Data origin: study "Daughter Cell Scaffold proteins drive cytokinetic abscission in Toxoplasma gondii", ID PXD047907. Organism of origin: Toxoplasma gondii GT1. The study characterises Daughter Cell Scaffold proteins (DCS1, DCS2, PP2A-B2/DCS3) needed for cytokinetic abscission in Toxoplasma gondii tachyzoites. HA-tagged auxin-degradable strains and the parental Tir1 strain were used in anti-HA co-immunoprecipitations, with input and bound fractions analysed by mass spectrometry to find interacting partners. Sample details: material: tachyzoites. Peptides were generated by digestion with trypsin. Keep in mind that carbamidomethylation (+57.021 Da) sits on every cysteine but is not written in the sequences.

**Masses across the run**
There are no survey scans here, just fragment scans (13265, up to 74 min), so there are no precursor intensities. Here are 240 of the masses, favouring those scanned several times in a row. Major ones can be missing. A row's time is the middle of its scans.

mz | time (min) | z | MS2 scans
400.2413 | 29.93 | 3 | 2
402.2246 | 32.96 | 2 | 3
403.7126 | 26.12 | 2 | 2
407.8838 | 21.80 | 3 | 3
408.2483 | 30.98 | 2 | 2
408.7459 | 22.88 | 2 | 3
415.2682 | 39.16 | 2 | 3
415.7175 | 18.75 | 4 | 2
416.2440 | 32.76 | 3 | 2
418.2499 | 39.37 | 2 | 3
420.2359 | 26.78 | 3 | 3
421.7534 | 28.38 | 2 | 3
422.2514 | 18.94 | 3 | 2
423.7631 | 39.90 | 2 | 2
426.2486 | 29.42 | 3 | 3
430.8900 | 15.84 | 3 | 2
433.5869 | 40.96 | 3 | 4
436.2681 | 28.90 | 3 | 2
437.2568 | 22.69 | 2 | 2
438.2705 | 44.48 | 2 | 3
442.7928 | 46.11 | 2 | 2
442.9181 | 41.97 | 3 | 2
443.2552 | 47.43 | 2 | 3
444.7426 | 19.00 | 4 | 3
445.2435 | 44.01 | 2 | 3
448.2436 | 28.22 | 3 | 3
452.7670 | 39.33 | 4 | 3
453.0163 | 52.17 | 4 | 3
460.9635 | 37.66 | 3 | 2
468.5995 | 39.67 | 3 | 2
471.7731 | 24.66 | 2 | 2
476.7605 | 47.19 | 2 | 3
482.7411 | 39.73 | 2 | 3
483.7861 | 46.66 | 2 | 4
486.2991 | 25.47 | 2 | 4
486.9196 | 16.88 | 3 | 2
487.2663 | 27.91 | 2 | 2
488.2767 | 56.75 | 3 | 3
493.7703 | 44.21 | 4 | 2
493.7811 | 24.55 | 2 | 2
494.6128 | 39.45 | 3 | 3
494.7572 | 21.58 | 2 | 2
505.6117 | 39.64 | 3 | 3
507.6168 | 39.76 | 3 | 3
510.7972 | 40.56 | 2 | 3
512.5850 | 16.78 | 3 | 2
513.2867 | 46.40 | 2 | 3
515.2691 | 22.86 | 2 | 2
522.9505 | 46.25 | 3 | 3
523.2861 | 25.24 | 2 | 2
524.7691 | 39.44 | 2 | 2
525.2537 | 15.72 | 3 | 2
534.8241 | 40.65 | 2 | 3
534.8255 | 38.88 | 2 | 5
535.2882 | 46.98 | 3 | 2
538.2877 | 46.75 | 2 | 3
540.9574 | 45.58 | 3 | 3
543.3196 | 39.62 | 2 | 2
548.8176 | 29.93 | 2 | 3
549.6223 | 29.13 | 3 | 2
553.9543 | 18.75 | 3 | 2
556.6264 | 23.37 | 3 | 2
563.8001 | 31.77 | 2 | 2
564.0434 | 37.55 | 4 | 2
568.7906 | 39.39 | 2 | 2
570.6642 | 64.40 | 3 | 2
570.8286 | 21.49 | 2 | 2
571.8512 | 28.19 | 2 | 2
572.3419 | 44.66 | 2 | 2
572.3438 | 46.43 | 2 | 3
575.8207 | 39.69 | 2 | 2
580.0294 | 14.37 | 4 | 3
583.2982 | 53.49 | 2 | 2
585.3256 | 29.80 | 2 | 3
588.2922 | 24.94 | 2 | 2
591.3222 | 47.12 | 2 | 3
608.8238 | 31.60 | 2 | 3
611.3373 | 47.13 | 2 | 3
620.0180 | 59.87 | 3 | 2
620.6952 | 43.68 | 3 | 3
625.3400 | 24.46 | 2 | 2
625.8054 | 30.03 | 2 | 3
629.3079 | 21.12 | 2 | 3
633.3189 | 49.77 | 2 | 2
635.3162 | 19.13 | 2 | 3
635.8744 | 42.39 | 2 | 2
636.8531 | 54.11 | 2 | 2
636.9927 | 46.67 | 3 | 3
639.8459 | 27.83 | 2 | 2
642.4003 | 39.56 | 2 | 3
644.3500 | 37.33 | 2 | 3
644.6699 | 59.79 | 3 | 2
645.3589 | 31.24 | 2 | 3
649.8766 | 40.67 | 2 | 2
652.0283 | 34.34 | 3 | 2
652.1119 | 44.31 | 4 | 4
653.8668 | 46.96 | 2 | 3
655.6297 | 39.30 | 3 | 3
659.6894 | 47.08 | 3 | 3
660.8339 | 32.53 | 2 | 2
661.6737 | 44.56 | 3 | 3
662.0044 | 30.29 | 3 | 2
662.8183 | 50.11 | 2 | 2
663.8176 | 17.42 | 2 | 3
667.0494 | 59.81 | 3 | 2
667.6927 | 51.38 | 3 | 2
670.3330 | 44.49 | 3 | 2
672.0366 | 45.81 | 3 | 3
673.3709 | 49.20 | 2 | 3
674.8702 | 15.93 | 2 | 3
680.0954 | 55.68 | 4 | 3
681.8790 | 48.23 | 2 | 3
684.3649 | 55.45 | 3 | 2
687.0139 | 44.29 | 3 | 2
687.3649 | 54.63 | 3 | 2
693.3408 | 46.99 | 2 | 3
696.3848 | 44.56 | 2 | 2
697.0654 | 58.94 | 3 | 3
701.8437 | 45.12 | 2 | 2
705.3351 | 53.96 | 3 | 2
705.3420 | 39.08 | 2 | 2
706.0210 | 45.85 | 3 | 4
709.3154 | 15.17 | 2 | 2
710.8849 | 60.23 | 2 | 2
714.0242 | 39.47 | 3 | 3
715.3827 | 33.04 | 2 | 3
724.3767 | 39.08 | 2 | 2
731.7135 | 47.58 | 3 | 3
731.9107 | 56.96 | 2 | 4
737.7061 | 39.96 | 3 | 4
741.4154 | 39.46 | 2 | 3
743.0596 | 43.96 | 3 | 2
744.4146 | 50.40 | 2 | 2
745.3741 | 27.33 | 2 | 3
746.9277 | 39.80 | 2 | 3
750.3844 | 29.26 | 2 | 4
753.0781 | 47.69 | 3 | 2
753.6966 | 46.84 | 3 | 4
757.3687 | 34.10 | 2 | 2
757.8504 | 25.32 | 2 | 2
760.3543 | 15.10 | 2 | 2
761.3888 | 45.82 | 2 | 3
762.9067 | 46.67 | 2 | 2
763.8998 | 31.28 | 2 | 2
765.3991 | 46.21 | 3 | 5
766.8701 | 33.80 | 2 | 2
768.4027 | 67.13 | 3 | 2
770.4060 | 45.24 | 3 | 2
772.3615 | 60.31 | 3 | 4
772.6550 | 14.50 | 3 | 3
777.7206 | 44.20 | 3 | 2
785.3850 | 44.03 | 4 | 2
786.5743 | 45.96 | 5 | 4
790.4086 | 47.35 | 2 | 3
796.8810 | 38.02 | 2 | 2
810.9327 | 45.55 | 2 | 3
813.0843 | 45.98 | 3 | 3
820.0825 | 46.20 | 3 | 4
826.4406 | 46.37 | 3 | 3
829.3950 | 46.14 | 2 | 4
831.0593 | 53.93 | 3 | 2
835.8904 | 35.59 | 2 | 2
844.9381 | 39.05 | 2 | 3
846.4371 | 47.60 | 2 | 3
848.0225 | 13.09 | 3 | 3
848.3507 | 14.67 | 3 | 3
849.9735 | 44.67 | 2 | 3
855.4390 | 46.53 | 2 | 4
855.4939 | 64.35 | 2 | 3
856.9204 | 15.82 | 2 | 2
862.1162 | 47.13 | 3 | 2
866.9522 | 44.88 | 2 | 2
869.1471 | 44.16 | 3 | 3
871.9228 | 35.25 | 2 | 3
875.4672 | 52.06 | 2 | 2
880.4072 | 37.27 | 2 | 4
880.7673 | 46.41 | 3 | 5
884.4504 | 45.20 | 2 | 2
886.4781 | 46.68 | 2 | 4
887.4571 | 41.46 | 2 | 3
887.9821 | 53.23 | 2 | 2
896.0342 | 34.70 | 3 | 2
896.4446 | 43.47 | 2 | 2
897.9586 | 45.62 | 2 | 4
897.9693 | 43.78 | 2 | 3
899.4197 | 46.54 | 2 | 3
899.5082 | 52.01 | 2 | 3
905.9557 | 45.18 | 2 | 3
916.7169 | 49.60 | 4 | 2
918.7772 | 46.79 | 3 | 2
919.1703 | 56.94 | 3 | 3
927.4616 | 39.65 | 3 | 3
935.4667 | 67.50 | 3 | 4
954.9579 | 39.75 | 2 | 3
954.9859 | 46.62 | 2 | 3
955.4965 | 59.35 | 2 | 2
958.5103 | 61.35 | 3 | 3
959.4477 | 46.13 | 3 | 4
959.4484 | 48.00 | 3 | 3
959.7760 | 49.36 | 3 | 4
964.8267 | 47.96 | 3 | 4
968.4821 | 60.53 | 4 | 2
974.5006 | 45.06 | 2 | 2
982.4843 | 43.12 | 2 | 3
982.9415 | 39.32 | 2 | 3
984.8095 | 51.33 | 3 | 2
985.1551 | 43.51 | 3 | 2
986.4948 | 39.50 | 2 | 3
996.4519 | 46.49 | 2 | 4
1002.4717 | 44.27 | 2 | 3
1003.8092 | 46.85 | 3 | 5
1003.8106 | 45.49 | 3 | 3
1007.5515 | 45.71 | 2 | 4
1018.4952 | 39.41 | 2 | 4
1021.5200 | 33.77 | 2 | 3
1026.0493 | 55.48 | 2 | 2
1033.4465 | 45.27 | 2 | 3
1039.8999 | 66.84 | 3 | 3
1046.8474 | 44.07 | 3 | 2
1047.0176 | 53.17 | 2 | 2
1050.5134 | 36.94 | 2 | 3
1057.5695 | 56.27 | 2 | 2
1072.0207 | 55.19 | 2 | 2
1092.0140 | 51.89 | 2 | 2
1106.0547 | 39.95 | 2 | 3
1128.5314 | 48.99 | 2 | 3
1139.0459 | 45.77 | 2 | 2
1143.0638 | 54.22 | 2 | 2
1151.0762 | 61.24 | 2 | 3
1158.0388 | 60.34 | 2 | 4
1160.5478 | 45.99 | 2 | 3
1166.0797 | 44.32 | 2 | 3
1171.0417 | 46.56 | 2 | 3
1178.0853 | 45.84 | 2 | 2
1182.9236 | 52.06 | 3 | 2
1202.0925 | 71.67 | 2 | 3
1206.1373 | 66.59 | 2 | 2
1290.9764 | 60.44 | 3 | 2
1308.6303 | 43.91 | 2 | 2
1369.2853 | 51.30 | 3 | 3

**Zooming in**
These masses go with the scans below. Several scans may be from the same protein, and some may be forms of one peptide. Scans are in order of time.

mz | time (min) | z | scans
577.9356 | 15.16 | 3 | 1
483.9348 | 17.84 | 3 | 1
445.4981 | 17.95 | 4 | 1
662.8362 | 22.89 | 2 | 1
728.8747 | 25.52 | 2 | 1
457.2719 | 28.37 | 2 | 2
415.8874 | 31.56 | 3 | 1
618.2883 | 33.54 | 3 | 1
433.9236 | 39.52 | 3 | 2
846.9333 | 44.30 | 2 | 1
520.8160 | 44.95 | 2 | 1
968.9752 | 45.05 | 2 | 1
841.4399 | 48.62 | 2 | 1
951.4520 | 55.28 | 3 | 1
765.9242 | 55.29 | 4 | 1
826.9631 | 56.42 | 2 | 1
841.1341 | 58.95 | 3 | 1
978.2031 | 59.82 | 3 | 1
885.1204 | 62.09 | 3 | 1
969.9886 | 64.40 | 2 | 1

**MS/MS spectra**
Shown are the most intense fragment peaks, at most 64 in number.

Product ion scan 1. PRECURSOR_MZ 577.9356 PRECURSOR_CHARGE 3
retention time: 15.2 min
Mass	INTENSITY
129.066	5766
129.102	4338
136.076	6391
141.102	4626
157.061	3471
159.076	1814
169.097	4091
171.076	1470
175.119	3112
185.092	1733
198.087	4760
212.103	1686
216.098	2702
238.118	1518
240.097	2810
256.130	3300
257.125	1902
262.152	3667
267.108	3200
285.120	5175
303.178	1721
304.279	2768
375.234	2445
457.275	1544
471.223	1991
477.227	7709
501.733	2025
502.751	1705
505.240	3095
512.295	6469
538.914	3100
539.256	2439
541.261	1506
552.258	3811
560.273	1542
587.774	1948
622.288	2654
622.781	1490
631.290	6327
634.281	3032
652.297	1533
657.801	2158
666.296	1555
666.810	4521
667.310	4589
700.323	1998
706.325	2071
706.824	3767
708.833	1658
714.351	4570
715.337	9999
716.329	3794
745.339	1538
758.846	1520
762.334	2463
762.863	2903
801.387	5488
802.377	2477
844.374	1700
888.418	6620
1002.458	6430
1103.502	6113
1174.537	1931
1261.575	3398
Call: GASSPASATNSSSDHLSR [almost certain, 99%]
Protein: Putative adenylosuccinate lyase (TGGT1_277760, S7W8K0)
Peak identities:
129.066  b_2
141.102  int. PA-28
159.076  int. AS
169.097  int. PA
175.119  y_1
185.092  int. SP
198.087  b_3-18
216.098  b_3
238.118  int. SPA-18
256.130  int. SPA
262.152  y_2
285.120  b_4-18
375.234  y_3
471.223  b_6
501.733  y_9(2+)
512.295  y_4
552.258  y_10(2+)
587.774  y_11(2+)
622.288  y_12-18(2+)
622.781  y_12-17(2+)
631.290  y_12(2+)
657.801  y_13-18(2+)
666.810  y_13(2+)
667.310  y_13(2+) iso1
706.325  y_14-18(2+)
706.824  y_14-17(2+)
714.351  y_6
715.337  y_14(2+)
758.846  y_15(2+)
801.387  y_7
802.377  y_16(2+)
844.374  b_10
888.418  y_8
1002.458  y_9
1103.502  y_10
1174.537  y_11
1261.575  y_12

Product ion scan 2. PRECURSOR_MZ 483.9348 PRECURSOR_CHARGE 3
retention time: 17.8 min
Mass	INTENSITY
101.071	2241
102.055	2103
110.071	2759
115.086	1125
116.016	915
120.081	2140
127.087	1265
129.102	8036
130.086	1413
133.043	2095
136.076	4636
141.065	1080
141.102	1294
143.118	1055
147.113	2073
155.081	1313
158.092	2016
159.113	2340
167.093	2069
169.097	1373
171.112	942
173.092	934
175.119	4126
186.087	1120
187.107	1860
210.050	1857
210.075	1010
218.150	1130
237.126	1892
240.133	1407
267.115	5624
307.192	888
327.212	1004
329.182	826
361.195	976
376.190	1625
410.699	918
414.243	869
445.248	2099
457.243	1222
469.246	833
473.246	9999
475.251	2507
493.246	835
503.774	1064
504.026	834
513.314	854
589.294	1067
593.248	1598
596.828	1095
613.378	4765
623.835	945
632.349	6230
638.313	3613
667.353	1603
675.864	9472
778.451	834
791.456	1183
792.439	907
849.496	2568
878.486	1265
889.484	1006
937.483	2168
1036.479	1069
Call: VSAVRPPAAQPGSGR [almost certain, 99%]
Protein: KH domain protein (TGGT1_320080, S7UK98)
Peak identities:
101.071  immonium Q
158.092  y_1-17
159.113  a_2
169.097  b_2-18
175.119  y_1
187.107  b_2
237.126  y_5(2+)
240.133  b_3-18
327.212  int. AVR
376.190  y_4
414.243  int. SAVR
469.246  y_10(2+)
473.246  y_5
513.314  b_5
596.828  y_12(2+)
623.835  y_13-17(2+)
632.349  y_13(2+)
667.353  y_14-17(2+)
675.864  y_14(2+)
778.451  b_8
849.496  b_9
937.483  y_10

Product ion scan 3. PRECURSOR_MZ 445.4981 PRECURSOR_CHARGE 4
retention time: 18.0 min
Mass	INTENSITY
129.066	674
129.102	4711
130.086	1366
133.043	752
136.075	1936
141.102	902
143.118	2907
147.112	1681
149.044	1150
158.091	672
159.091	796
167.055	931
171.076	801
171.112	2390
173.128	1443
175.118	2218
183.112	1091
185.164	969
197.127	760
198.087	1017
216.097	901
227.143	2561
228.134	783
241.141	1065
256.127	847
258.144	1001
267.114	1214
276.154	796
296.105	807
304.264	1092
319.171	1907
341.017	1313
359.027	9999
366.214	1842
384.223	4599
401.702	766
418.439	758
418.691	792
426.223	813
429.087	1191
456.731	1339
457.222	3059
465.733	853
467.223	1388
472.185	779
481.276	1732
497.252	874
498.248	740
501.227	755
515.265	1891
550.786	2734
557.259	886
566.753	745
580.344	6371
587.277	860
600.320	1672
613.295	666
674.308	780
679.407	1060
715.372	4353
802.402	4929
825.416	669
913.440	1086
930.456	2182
Call: KPASPVVAVQSPGREEK [almost certain, 99%]
Protein: dihydrolipoyllysine-residue succinyltransferase (TGGT1_219550, A0A125YJF0)
Peak identities:
129.102  y_1-18
130.086  y_1-17
143.118  int. VA-28
147.112  y_1
171.112  int. VA
197.127  int. PV
198.087  int. QS-18
216.097  int. QS
228.134  int. VQ
241.141  b_5(2+)
256.127  int. PAS
258.144  y_2-18
276.154  y_2
366.214  b_4-18
384.223  b_4
401.702  y_7(2+)
456.731  y_8-18(2+)
457.222  y_8-17(2+)
465.733  y_8(2+)
481.276  b_5
515.265  y_9(2+)
550.786  y_10(2+)
580.344  b_6
600.320  y_11(2+)
679.407  b_7
715.372  y_6
802.402  y_7
913.440  y_8-17
930.456  y_8

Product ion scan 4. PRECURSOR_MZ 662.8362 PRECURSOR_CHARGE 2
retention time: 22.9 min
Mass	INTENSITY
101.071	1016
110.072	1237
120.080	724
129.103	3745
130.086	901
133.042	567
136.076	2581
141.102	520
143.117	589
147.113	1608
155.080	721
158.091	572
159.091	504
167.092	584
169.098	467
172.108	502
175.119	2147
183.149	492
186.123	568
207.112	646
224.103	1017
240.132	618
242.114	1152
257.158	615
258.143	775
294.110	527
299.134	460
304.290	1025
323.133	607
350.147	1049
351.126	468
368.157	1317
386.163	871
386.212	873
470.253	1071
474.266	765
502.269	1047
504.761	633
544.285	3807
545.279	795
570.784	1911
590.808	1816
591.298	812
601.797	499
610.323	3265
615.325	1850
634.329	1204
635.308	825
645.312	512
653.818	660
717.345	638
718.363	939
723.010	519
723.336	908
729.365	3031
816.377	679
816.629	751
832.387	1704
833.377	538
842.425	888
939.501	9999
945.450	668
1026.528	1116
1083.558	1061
Call: SGPGSPLNAPSGAGR [almost certain, 99%]
Protein: KH domain protein (TGGT1_320080, S7UK98)
Peak identities:
141.102  int. AP-28
155.080  int. GP
158.091  y_1-17
169.098  int. AP
175.119  y_1
224.103  b_3-18
242.114  b_3
299.134  b_4
368.157  b_5-18
386.163  b_5
470.253  y_10(2+)
504.761  y_11-18(2+)
544.285  y_6
590.808  y_13(2+)
615.325  y_7
729.365  y_8
939.501  y_10
1026.528  y_11
1083.558  y_12

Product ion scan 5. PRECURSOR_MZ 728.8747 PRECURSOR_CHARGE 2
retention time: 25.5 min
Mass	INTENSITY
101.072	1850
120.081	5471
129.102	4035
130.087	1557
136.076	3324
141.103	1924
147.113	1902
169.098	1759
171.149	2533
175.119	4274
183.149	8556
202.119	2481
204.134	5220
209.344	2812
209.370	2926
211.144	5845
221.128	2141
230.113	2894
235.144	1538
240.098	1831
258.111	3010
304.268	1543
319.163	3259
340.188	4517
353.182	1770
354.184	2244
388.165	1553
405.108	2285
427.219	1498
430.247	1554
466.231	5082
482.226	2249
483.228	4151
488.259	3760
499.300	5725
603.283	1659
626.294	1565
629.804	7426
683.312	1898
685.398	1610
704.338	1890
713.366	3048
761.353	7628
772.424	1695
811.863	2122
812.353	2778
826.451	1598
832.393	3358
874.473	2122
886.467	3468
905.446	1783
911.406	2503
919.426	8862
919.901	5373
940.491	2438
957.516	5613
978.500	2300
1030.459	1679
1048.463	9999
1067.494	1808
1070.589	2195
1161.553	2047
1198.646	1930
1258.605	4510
Call: VVPLESAGTDAGGQR [almost certain, 99%]
Protein: KH domain protein (TGGT1_320080, S7UK98)
Peak identities:
101.072  immonium Q
171.149  a_2
175.119  y_1
230.113  int. AGT
340.188  int. PLE
427.219  int. PLES
488.259  y_5
603.283  y_6
629.804  y_13(2+)
704.338  y_7
761.353  y_8
832.393  y_9
919.426  y_10
1030.459  y_11-18
1048.463  y_11
1161.553  y_12
1258.605  y_13

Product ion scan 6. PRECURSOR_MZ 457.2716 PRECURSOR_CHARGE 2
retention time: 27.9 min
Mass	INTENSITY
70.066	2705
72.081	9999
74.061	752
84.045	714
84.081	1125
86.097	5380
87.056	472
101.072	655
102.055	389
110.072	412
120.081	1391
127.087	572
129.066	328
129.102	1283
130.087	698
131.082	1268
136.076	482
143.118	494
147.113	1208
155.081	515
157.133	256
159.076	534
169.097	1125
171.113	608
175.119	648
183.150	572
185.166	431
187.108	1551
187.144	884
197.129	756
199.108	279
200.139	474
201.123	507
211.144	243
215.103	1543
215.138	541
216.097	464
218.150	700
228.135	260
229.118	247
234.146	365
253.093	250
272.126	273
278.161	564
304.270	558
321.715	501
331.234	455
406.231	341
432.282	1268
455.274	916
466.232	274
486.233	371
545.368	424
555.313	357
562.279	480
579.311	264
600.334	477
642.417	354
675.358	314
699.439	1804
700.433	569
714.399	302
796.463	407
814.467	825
Call: VDGPITLAK [almost certain, 99%]
Protein: Uncharacterized protein (TGGT1_223070, S7VTV4)
Peak identities:
70.066  immonium P
72.081  immonium V
74.061  immonium T
84.081  immonium K-17
86.097  immonium L/I
127.087  int. GP-28
129.102  y_1-18
130.087  y_1-17
147.113  y_1
155.081  int. GP
183.150  int. PI-28
187.108  a_2
187.144  int. IT-28
197.129  int. IT-18
200.139  y_2-18
201.123  y_2-17
211.144  int. PI
215.103  b_2
215.138  int. IT
218.150  y_2
272.126  b_3
321.715  y_6(2+)
331.234  y_3
432.282  y_4
545.368  y_5
642.417  y_6
699.439  y_7
796.463  y_8-18
814.467  y_8

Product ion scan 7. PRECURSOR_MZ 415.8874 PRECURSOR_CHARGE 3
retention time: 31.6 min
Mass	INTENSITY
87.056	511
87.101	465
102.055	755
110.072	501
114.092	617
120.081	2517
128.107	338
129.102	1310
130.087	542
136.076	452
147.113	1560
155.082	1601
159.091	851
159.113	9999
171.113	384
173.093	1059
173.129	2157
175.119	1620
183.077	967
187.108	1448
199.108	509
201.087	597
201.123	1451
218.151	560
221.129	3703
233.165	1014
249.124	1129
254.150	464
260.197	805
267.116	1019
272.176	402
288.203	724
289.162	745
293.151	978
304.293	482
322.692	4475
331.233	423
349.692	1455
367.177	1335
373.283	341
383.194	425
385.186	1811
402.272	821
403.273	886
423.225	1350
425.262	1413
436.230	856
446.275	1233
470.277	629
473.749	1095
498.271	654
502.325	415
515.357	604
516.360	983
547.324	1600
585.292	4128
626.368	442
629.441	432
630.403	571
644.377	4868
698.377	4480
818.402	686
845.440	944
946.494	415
Call: EAVTFLCHIR [almost certain, 99%]
Protein: dihydrolipoyllysine-residue succinyltransferase (TGGT1_219550, A0A125YJF0)
Peak identities:
102.055  a_1
110.072  immonium H
120.081  immonium F
173.093  a_2
175.119  y_1
183.077  b_2-18
201.087  b_2
288.203  y_2
293.151  y_4(2+)
349.692  y_5(2+)
383.194  b_4-18
423.225  y_6(2+)
425.262  y_3
473.749  y_7(2+)
585.292  y_4
698.377  y_5
845.440  y_6
946.494  y_7

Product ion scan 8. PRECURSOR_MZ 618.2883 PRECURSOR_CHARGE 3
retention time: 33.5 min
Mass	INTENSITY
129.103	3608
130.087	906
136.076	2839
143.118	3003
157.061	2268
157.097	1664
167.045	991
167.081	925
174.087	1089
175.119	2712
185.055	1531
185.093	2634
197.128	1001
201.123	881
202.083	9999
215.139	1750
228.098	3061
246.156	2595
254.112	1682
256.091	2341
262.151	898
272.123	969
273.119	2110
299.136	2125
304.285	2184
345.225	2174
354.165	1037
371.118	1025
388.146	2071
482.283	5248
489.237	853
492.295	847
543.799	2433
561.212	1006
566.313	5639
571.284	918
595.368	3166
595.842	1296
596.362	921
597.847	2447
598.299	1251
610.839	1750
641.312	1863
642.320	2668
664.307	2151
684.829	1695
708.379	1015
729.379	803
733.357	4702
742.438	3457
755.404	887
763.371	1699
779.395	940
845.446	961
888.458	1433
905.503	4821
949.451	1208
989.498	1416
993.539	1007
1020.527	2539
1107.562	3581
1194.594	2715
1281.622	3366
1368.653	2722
Call: SNADPSSSSDYFLHVAR [almost certain, 99%]
Protein: Putative adenylosuccinate lyase (TGGT1_277760, S7W8K0)
Peak identities:
136.076  immonium Y
157.097  int. PS-28
167.081  int. PS-18
174.087  a_2
175.119  y_1
185.055  b_2-17
185.093  int. PS
202.083  b_2
246.156  y_2
254.112  int. PSS-18
256.091  b_3-17
272.123  int. PSS
273.119  b_3
345.225  y_3
371.118  b_4-17
388.146  b_4
482.283  y_4
561.212  int. PSSSSD
595.368  y_5
641.312  y_11(2+)
684.829  y_12(2+)
733.357  y_13(2+)
742.438  y_6
905.503  y_7
1020.527  y_8
1107.562  y_9
1194.594  y_10
1281.622  y_11
1368.653  y_12

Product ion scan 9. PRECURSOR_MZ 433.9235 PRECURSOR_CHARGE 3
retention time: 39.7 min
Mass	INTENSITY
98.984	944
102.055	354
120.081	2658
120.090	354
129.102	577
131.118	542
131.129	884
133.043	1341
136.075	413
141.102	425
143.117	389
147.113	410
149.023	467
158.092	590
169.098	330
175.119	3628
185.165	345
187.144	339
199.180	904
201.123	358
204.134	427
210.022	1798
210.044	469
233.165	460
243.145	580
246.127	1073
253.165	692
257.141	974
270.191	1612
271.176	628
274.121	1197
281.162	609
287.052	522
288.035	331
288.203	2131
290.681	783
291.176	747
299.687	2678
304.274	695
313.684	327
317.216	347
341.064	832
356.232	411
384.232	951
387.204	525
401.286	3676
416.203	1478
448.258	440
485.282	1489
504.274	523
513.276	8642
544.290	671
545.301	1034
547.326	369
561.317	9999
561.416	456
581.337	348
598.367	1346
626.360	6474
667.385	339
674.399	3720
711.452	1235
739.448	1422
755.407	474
Call: LRNELLCLLR [almost certain, 99%]
Protein: KH domain protein (TGGT1_320080, S7UK98)
Peak identities:
102.055  immonium E
133.043  immonium C(cam)
158.092  y_1-17
175.119  y_1
246.127  int. LC-28
253.165  b_2-17
257.141  b_4(2+)
270.191  b_2
271.176  y_2-17
274.121  int. LC
281.162  y_4(2+)
288.203  y_2
313.684  b_5(2+)
384.232  b_3
387.204  int. LLC
401.286  y_3
485.282  a_4
513.276  b_4
544.290  y_4-17
561.317  y_4
598.367  a_5
626.360  b_5
674.399  y_5
711.452  a_6
739.448  b_6

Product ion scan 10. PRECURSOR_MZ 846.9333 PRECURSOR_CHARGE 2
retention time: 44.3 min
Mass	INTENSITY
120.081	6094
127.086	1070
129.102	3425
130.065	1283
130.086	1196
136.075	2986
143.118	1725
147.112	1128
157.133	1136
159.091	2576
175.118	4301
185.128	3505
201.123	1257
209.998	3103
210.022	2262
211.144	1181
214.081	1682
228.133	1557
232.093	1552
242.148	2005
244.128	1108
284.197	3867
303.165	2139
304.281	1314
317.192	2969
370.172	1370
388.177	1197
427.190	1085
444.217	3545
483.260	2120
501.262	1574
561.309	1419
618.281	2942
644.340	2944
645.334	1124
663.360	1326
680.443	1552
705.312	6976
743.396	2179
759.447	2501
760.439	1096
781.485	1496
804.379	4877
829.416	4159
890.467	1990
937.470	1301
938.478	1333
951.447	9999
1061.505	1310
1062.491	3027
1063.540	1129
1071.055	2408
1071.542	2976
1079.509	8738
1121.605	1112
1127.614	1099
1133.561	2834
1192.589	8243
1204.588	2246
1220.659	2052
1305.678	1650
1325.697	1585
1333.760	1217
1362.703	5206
Call: SSGVGLLQFVSGEDAAR [almost certain, 99%]
Protein: RRM domain-containing protein (TGGT1_254220, S7ULZ1)
Peak identities:
120.081  immonium F
175.118  y_1
214.081  b_3-18
232.093  b_3
242.148  int. LQ
244.128  int. SGV
317.192  y_3
370.172  b_5-18
388.177  b_5
483.260  b_6-18
501.262  b_6
618.281  y_6
644.340  y_12-18(2+)
705.312  y_7
804.379  y_8
951.447  y_9
1061.505  y_10-18
1062.491  y_10-17
1079.509  y_10
1192.589  y_11
1305.678  y_12
1362.703  y_13
Likely co-fragmented peptide: LAVLPQRPDMVIAGGEFVSLPGDR (3+), giving b_2 185.128, b_3 284.197, y_4 444.217, y_7 743.396, y_8 890.467, b_10 1121.605, y_12 1204.588, b_12 1333.760

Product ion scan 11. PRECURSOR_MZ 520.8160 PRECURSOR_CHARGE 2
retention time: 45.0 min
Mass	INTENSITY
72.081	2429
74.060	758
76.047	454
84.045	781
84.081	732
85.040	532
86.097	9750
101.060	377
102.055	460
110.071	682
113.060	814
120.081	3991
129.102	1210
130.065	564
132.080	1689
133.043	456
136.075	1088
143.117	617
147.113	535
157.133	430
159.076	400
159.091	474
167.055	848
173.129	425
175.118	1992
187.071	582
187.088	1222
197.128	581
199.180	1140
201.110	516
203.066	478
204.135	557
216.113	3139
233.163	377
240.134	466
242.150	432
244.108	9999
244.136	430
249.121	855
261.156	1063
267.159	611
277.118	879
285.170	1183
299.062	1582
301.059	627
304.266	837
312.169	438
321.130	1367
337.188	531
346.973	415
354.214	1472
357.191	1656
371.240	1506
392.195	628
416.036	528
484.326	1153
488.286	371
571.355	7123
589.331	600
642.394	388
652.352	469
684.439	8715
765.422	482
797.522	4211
Call: GWILSLPVR [almost certain, 99%]
Protein: Glutamate 5-kinase domain-containing protein (TGGT1_265010, S7UHV6)
Peak identities:
72.081  immonium V
86.097  immonium L/I
159.091  immonium W
175.118  y_1
197.128  int. PV
216.113  a_2
244.108  b_2
354.214  y_3-17
357.191  b_3
371.240  y_3
484.326  y_4
571.355  y_5
684.439  y_6
797.522  y_7

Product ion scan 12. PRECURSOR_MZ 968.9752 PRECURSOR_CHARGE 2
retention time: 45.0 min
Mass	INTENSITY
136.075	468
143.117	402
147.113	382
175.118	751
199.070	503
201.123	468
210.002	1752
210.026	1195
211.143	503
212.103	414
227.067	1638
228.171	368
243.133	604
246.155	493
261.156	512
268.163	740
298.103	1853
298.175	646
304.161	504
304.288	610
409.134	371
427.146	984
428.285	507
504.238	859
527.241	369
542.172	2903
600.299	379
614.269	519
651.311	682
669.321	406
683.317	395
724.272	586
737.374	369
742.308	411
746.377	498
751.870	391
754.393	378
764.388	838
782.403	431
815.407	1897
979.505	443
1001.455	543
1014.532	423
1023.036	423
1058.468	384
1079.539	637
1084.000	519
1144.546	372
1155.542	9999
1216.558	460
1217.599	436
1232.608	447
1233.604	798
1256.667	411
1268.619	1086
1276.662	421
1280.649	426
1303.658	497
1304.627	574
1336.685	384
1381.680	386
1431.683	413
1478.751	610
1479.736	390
Call: GDGATGPLLPGWPVDAEER [highly likely, 90%]
Protein: KH domain protein (TGGT1_320080, S7UK98)
Peak identities:
175.118  y_1
268.163  int. GPL
304.161  y_2
504.238  y_4
651.311  b_8-18
669.321  b_8
764.388  b_9-18
782.403  b_9
1001.455  y_8
1155.542  y_10
1268.619  y_11
1478.751  y_13

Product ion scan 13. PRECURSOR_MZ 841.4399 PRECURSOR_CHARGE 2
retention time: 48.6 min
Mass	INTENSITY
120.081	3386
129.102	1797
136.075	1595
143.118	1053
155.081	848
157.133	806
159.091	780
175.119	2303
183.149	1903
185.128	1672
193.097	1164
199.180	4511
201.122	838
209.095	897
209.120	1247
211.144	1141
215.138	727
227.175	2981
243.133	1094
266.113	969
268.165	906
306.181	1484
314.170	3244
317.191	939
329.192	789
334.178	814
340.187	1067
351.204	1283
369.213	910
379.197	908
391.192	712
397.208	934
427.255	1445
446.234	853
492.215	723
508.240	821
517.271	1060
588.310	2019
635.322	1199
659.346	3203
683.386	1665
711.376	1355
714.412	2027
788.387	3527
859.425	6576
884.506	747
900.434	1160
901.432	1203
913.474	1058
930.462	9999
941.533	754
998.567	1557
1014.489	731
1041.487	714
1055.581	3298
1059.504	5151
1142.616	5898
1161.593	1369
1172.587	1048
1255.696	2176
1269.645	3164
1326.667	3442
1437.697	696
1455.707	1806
Call: LLEGPLEAAEAAAEAAR [almost certain, 99%]
Protein: Putative adenylosuccinate lyase (TGGT1_277760, S7W8K0)
Peak identities:
155.081  int. GP
175.119  y_1
183.149  int. PL-28
199.180  a_2
211.144  int. PL
215.138  int. LE-28
227.175  b_2
243.133  int. LE
268.165  int. GPL
314.170  int. LEA
317.191  y_3
340.187  int. PLE
397.208  int. LEGP
446.234  y_4
517.271  y_5
588.310  y_6
635.322  y_13(2+)
659.346  y_7
788.387  y_8
859.425  y_9
930.462  y_10
1041.487  y_11-18
1059.504  y_11
1172.587  y_12
1269.645  y_13
1326.667  y_14
1437.697  y_15-18
1455.707  y_15

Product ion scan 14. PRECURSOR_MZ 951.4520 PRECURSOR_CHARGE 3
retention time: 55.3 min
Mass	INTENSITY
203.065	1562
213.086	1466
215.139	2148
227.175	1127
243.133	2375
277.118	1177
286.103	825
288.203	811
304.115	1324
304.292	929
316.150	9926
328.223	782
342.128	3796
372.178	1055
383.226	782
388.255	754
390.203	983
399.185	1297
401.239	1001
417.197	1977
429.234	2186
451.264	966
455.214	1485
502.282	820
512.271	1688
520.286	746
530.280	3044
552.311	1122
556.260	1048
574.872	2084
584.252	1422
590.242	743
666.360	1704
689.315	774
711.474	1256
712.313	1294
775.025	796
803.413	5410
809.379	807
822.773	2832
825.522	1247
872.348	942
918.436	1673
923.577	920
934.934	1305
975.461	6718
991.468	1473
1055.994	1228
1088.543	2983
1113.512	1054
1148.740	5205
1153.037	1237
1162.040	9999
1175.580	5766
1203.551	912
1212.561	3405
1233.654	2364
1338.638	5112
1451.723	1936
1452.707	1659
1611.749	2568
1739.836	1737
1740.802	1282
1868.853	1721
Call: SDLLTPDEIEQCLYSLGDHNTYLR [almost certain, 99%]
Protein: Putative adenylosuccinate lyase (TGGT1_277760, S7W8K0)
Peak identities:
203.065  b_2
213.086  int. PD
215.139  int. LT
227.175  int. LL
243.133  int. EI
288.203  y_2
316.150  b_3
328.223  int. LLT
342.128  int. PDE
401.239  a_4
429.234  b_4
451.264  y_3
455.214  int. PDEI
502.282  a_5
512.271  b_5-18
530.280  b_5
552.311  y_4
584.252  int. PDEIE
666.360  y_5
712.313  int. PDEIEQ
803.413  y_6
918.436  y_7
934.934  y_15(2+)
975.461  y_8
991.468  y_16(2+)
1055.994  y_17(2+)
1088.543  y_9
1113.512  b_10
1153.037  y_19-18(2+)
1162.040  y_19(2+)
1175.580  y_10
1203.551  y_20-18(2+)
1212.561  y_20(2+)
1338.638  y_11
1451.723  y_12
1611.749  y_13
1739.836  y_14
1868.853  y_15

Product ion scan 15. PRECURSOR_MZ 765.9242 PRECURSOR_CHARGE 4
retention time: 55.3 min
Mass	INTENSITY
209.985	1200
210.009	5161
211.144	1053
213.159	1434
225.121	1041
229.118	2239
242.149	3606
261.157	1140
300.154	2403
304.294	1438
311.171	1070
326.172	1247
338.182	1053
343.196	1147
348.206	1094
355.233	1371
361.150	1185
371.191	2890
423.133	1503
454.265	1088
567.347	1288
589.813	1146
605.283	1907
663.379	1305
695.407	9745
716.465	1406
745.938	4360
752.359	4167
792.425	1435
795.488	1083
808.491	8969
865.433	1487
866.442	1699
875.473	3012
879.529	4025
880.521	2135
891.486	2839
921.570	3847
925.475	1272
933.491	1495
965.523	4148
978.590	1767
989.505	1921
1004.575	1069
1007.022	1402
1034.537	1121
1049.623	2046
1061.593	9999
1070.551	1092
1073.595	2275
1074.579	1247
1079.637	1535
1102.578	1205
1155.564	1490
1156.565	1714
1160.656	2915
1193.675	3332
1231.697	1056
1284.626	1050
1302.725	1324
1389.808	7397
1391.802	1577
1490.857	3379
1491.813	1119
Call: KPEVLQLLQFDCVTPVNTVYSLLAGKK [almost certain, 99%]
Protein: Putative adenylosuccinate lyase (TGGT1_277760, S7W8K0)
Peak identities:
242.149  int. LAG
311.171  int. PVN
326.172  int. PEV
348.206  b_6(2+)
355.233  int. LQL
361.150  int. CVT
423.133  int. FDC
454.265  b_4
567.347  b_5
695.407  b_6
716.465  y_7
745.938  y_14(2+)
808.491  b_7
875.473  y_16(2+)
879.529  y_8
921.570  b_8
925.475  b_16-18(2+)
978.590  y_9
1049.623  b_9
1070.551  y_19(2+)
1079.637  y_10
1193.675  y_11
1389.808  y_13
1490.857  y_14

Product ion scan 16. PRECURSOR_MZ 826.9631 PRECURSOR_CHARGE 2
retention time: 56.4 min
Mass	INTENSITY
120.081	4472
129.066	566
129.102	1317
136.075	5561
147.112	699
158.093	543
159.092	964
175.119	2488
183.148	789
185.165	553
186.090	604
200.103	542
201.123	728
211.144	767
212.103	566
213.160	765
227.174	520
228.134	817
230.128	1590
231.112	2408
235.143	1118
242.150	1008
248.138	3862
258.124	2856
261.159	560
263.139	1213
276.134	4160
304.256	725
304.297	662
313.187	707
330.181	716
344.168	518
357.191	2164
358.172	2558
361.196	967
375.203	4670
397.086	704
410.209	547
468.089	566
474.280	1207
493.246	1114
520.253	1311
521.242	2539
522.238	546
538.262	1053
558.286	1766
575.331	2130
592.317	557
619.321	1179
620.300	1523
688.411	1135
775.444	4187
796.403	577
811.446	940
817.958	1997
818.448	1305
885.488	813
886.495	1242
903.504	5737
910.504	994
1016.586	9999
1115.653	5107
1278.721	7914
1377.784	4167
Call: QFVYVLQSLTLWR [almost certain, 99%]
Protein: Putative adenylosuccinate lyase (TGGT1_277760, S7W8K0)
Peak identities:
120.081  immonium F
136.075  immonium Y
158.093  y_1-17
159.092  immonium W
175.119  y_1
185.165  int. VL-28
201.123  int. SL
213.160  int. VL
235.143  int. VY-28
242.150  int. LQ
248.138  a_2
258.124  b_2-18
263.139  int. VY
276.134  b_2
344.168  y_2-17
357.191  b_3-18
358.172  b_3-17
361.196  y_2
375.203  b_3
410.209  int. FVY
474.280  y_3
520.253  b_4-18
521.242  b_4-17
538.262  b_4
575.331  y_4
619.321  b_5-18
620.300  b_5-17
688.411  y_5
775.444  y_6
817.958  prec-18(2+)
818.448  prec-17(2+)
885.488  y_7-18
903.504  y_7
1016.586  y_8
1115.653  y_9
1278.721  y_10
1377.784  y_11

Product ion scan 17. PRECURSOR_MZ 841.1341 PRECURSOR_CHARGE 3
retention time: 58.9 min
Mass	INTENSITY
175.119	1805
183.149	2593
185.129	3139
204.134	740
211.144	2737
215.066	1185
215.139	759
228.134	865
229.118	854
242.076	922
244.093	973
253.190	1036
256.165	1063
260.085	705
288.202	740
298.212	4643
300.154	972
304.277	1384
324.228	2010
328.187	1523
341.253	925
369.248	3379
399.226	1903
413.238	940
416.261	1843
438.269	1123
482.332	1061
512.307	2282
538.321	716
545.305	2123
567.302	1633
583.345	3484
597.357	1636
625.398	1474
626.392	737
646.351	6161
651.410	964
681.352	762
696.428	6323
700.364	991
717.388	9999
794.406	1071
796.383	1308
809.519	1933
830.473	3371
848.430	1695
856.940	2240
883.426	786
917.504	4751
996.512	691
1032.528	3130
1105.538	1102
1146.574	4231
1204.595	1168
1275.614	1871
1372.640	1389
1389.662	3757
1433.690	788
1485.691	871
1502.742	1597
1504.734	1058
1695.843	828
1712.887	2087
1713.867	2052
Call: ALLALDVIPIINENDSLATEQLR [almost certain, 99%]
Protein: Glutamate 5-kinase domain-containing protein (TGGT1_265010, S7UHV6)
Peak identities:
175.119  y_1
183.149  int. IP-28
185.129  b_2
211.144  int. IP
228.134  int. IN
229.118  int. LD
244.093  int. NE
288.202  y_2
298.212  b_3
300.154  int. ALD
324.228  int. IPI
328.187  int. LDV
341.253  a_4
369.248  b_4
399.226  int. ALDV
413.238  int. LALD
416.261  y_3
438.269  int. PIIN
482.332  b_5
545.305  y_4
597.357  b_6
646.351  y_5
681.352  int. PIINEN
696.428  b_7
700.364  y_6-17
717.388  y_6
809.519  b_8
830.473  y_7
848.430  y_15-17(2+)
856.940  y_15(2+)
917.504  y_8
1032.528  y_9
1146.574  y_10
1275.614  y_11
1372.640  y_12-17
1389.662  y_12
1502.742  y_13
1695.843  y_15-17
1712.887  y_15

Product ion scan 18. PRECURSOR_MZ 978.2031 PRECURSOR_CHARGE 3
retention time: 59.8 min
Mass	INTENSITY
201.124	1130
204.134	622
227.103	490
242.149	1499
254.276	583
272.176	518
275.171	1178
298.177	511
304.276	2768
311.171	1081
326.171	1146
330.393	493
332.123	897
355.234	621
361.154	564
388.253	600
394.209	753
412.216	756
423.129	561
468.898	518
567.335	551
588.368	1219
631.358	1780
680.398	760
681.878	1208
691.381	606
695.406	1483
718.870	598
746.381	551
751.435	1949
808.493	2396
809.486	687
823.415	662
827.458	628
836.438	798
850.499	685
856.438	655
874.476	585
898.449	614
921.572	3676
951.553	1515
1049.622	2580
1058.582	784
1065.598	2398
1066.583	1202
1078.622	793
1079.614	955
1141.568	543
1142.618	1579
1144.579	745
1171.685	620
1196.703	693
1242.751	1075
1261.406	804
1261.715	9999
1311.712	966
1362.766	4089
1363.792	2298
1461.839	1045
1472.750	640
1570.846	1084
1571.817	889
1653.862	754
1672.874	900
Compared with scan 15, the neutral mass is about 128.08 Da lighter. Shared peaks include scan 15's b_6, b_7, b_8 and b_9. Shifted by that mass: that scan's y_8 to 751.435 (y_7 here), y_9 to 850.499 (y_8 here), y_10 to 951.553 (y_9 here), y_11 to 1065.598 (y_10 here), y_13 to 1261.715 (y_12 here).
Call: KPEVLQLLQFDCVTPVNTVYSLLAGK [almost certain, 99%]
Protein: Putative adenylosuccinate lyase (TGGT1_277760, S7W8K0)
Peak identities:
201.124  int. VT
204.134  y_2
227.103  int. PE
242.149  int. LQ
275.171  y_3
298.177  int. VTP
311.171  int. PVN
326.171  int. PEV
355.234  int. LQL
361.154  int. CVT
388.253  y_4
412.216  int. TPVN
423.129  int. FDC
588.368  y_6
631.358  y_12(2+)
680.398  int. PEVLQL
681.878  y_13(2+)
695.406  b_6
751.435  y_7
808.493  b_7
836.438  b_14(2+)
850.499  y_8
921.572  b_8
951.553  y_9
1049.622  b_9
1065.598  y_10
1196.703  b_10
1261.715  y_12
1311.712  b_11
1362.766  y_13
1461.839  y_14
1570.846  b_13
1653.862  b_14-18

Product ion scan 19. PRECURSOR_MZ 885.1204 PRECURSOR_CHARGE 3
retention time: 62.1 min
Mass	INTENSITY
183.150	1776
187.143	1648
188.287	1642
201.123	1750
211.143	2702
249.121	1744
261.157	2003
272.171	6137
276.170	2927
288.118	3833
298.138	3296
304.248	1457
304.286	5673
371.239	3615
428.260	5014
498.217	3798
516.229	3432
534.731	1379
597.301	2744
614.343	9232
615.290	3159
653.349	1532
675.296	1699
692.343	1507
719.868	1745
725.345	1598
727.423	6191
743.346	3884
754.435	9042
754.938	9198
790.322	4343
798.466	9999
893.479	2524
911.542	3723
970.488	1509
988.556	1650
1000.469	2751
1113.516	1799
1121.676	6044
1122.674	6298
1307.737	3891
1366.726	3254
Call: EVSEAVQPAETFEDPLLALWGVPR [highly likely, 90%]
Protein: Putative dihydrolipoamide acyltransferase (TGGT1_285680, S7UNU2)
Peak identities:
183.150  int. PL-28
201.123  a_2
211.143  int. PL
249.121  int. TF
272.171  y_2
288.118  int. SEA
298.138  b_3-18
371.239  y_3
428.260  y_4
498.217  b_5-18
516.229  b_5
614.343  y_5
675.296  int. PAETFE
725.345  b_7-18
727.423  y_6
798.466  y_7
911.542  y_8
1121.676  y_10
1122.674  y_10 iso1

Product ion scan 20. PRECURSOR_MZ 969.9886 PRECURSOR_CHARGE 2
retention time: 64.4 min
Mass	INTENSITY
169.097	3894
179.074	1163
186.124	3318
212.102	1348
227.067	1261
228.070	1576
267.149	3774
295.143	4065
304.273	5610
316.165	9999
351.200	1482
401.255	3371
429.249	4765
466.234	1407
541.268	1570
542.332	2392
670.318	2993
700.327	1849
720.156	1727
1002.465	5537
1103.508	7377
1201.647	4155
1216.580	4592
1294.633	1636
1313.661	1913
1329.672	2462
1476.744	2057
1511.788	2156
Call: FFPAFLLTGFQGFDGKF [almost certain, 99%]
Protein: Putative adenylosuccinate lyase (TGGT1_277760, S7W8K0)
Peak identities:
267.149  a_2
295.143  b_2
316.165  int. FPA
351.200  y_3
429.249  int. PAFL
466.234  y_4
542.332  int. PAFLL
670.318  y_6
1002.465  y_9
1103.508  y_10
1216.580  y_11
1329.672  y_12
1476.744  y_13

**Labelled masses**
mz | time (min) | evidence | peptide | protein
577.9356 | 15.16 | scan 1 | GASSPASATNSSSDHLSR | Putative adenylosuccinate lyase (S7W8K0)
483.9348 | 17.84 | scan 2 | VSAVRPPAAQPGSGR | KH domain protein (S7UK98)
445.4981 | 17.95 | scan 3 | KPASPVVAVQSPGREEK | dihydrolipoyllysine-residue succinyltransferase (A0A125YJF0)
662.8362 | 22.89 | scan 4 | SGPGSPLNAPSGAGR | KH domain protein (S7UK98)
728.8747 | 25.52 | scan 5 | VVPLESAGTDAGGQR | KH domain protein (S7UK98)
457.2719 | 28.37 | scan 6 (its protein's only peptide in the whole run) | VDGPITLAK | Uncharacterized protein (S7VTV4) (rests on one peptide)
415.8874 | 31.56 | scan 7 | EAVTFLCHIR | dihydrolipoyllysine-residue succinyltransferase (A0A125YJF0)
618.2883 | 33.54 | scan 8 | SNADPSSSSDYFLHVAR | Putative adenylosuccinate lyase (S7W8K0)
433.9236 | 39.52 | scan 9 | LRNELLCLLR | KH domain protein (S7UK98)
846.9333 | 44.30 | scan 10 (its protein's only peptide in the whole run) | SSGVGLLQFVSGEDAAR | RRM domain-containing protein (S7ULZ1) (rests on one peptide)
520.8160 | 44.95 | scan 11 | GWILSLPVR | Glutamate 5-kinase domain-containing protein (S7UHV6)
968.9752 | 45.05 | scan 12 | GDGATGPLLPGWPVDAEER | KH domain protein (S7UK98)
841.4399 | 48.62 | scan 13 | LLEGPLEAAEAAAEAAR | Putative adenylosuccinate lyase (S7W8K0)
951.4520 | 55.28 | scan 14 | SDLLTPDEIEQCLYSLGDHNTYLR | Putative adenylosuccinate lyase (S7W8K0)
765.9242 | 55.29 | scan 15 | KPEVLQLLQFDCVTPVNTVYSLLAGKK | Putative adenylosuccinate lyase (S7W8K0)
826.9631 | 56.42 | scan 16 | QFVYVLQSLTLWR | Putative adenylosuccinate lyase (S7W8K0)
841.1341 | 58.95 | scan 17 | ALLALDVIPIINENDSLATEQLR | Glutamate 5-kinase domain-containing protein (S7UHV6)
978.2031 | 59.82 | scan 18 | KPEVLQLLQFDCVTPVNTVYSLLAGK | Putative adenylosuccinate lyase (S7W8K0)
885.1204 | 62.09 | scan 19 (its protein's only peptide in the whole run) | EVSEAVQPAETFEDPLLALWGVPR | Putative dihydrolipoamide acyltransferase (S7UNU2) (rests on one peptide)
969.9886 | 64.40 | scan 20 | FFPAFLLTGFQGFDGKF | Putative adenylosuccinate lyase (S7W8K0)

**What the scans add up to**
- Scans 1, 8, 13, 14, 15, 16, 18 and 20: 8 peptides of Putative adenylosuccinate lyase (TGGT1_277760, S7W8K0). These scans cover residues 15-49, 151-167, 282-308, 394-417, 463-475 and 646-662 of its 662 residues.
- Scans 2, 4, 5, 9 and 12: 5 peptides of KH domain protein (TGGT1_320080, S7UK98). These scans cover residues 868-882, 1122-1131, 1386-1404, 1475-1489 and 1615-1629 of its 1673 residues.
- Scans 3 and 7: 2 peptides of dihydrolipoyllysine-residue succinyltransferase (TGGT1_219550, A0A125YJF0). These scans cover residues 226-242 and 448-457 of its 470 residues.
- Scans 11 and 17: 2 peptides of Glutamate 5-kinase domain-containing protein (TGGT1_265010, S7UHV6). These scans cover residues 265-287 and 674-682 of its 925 residues.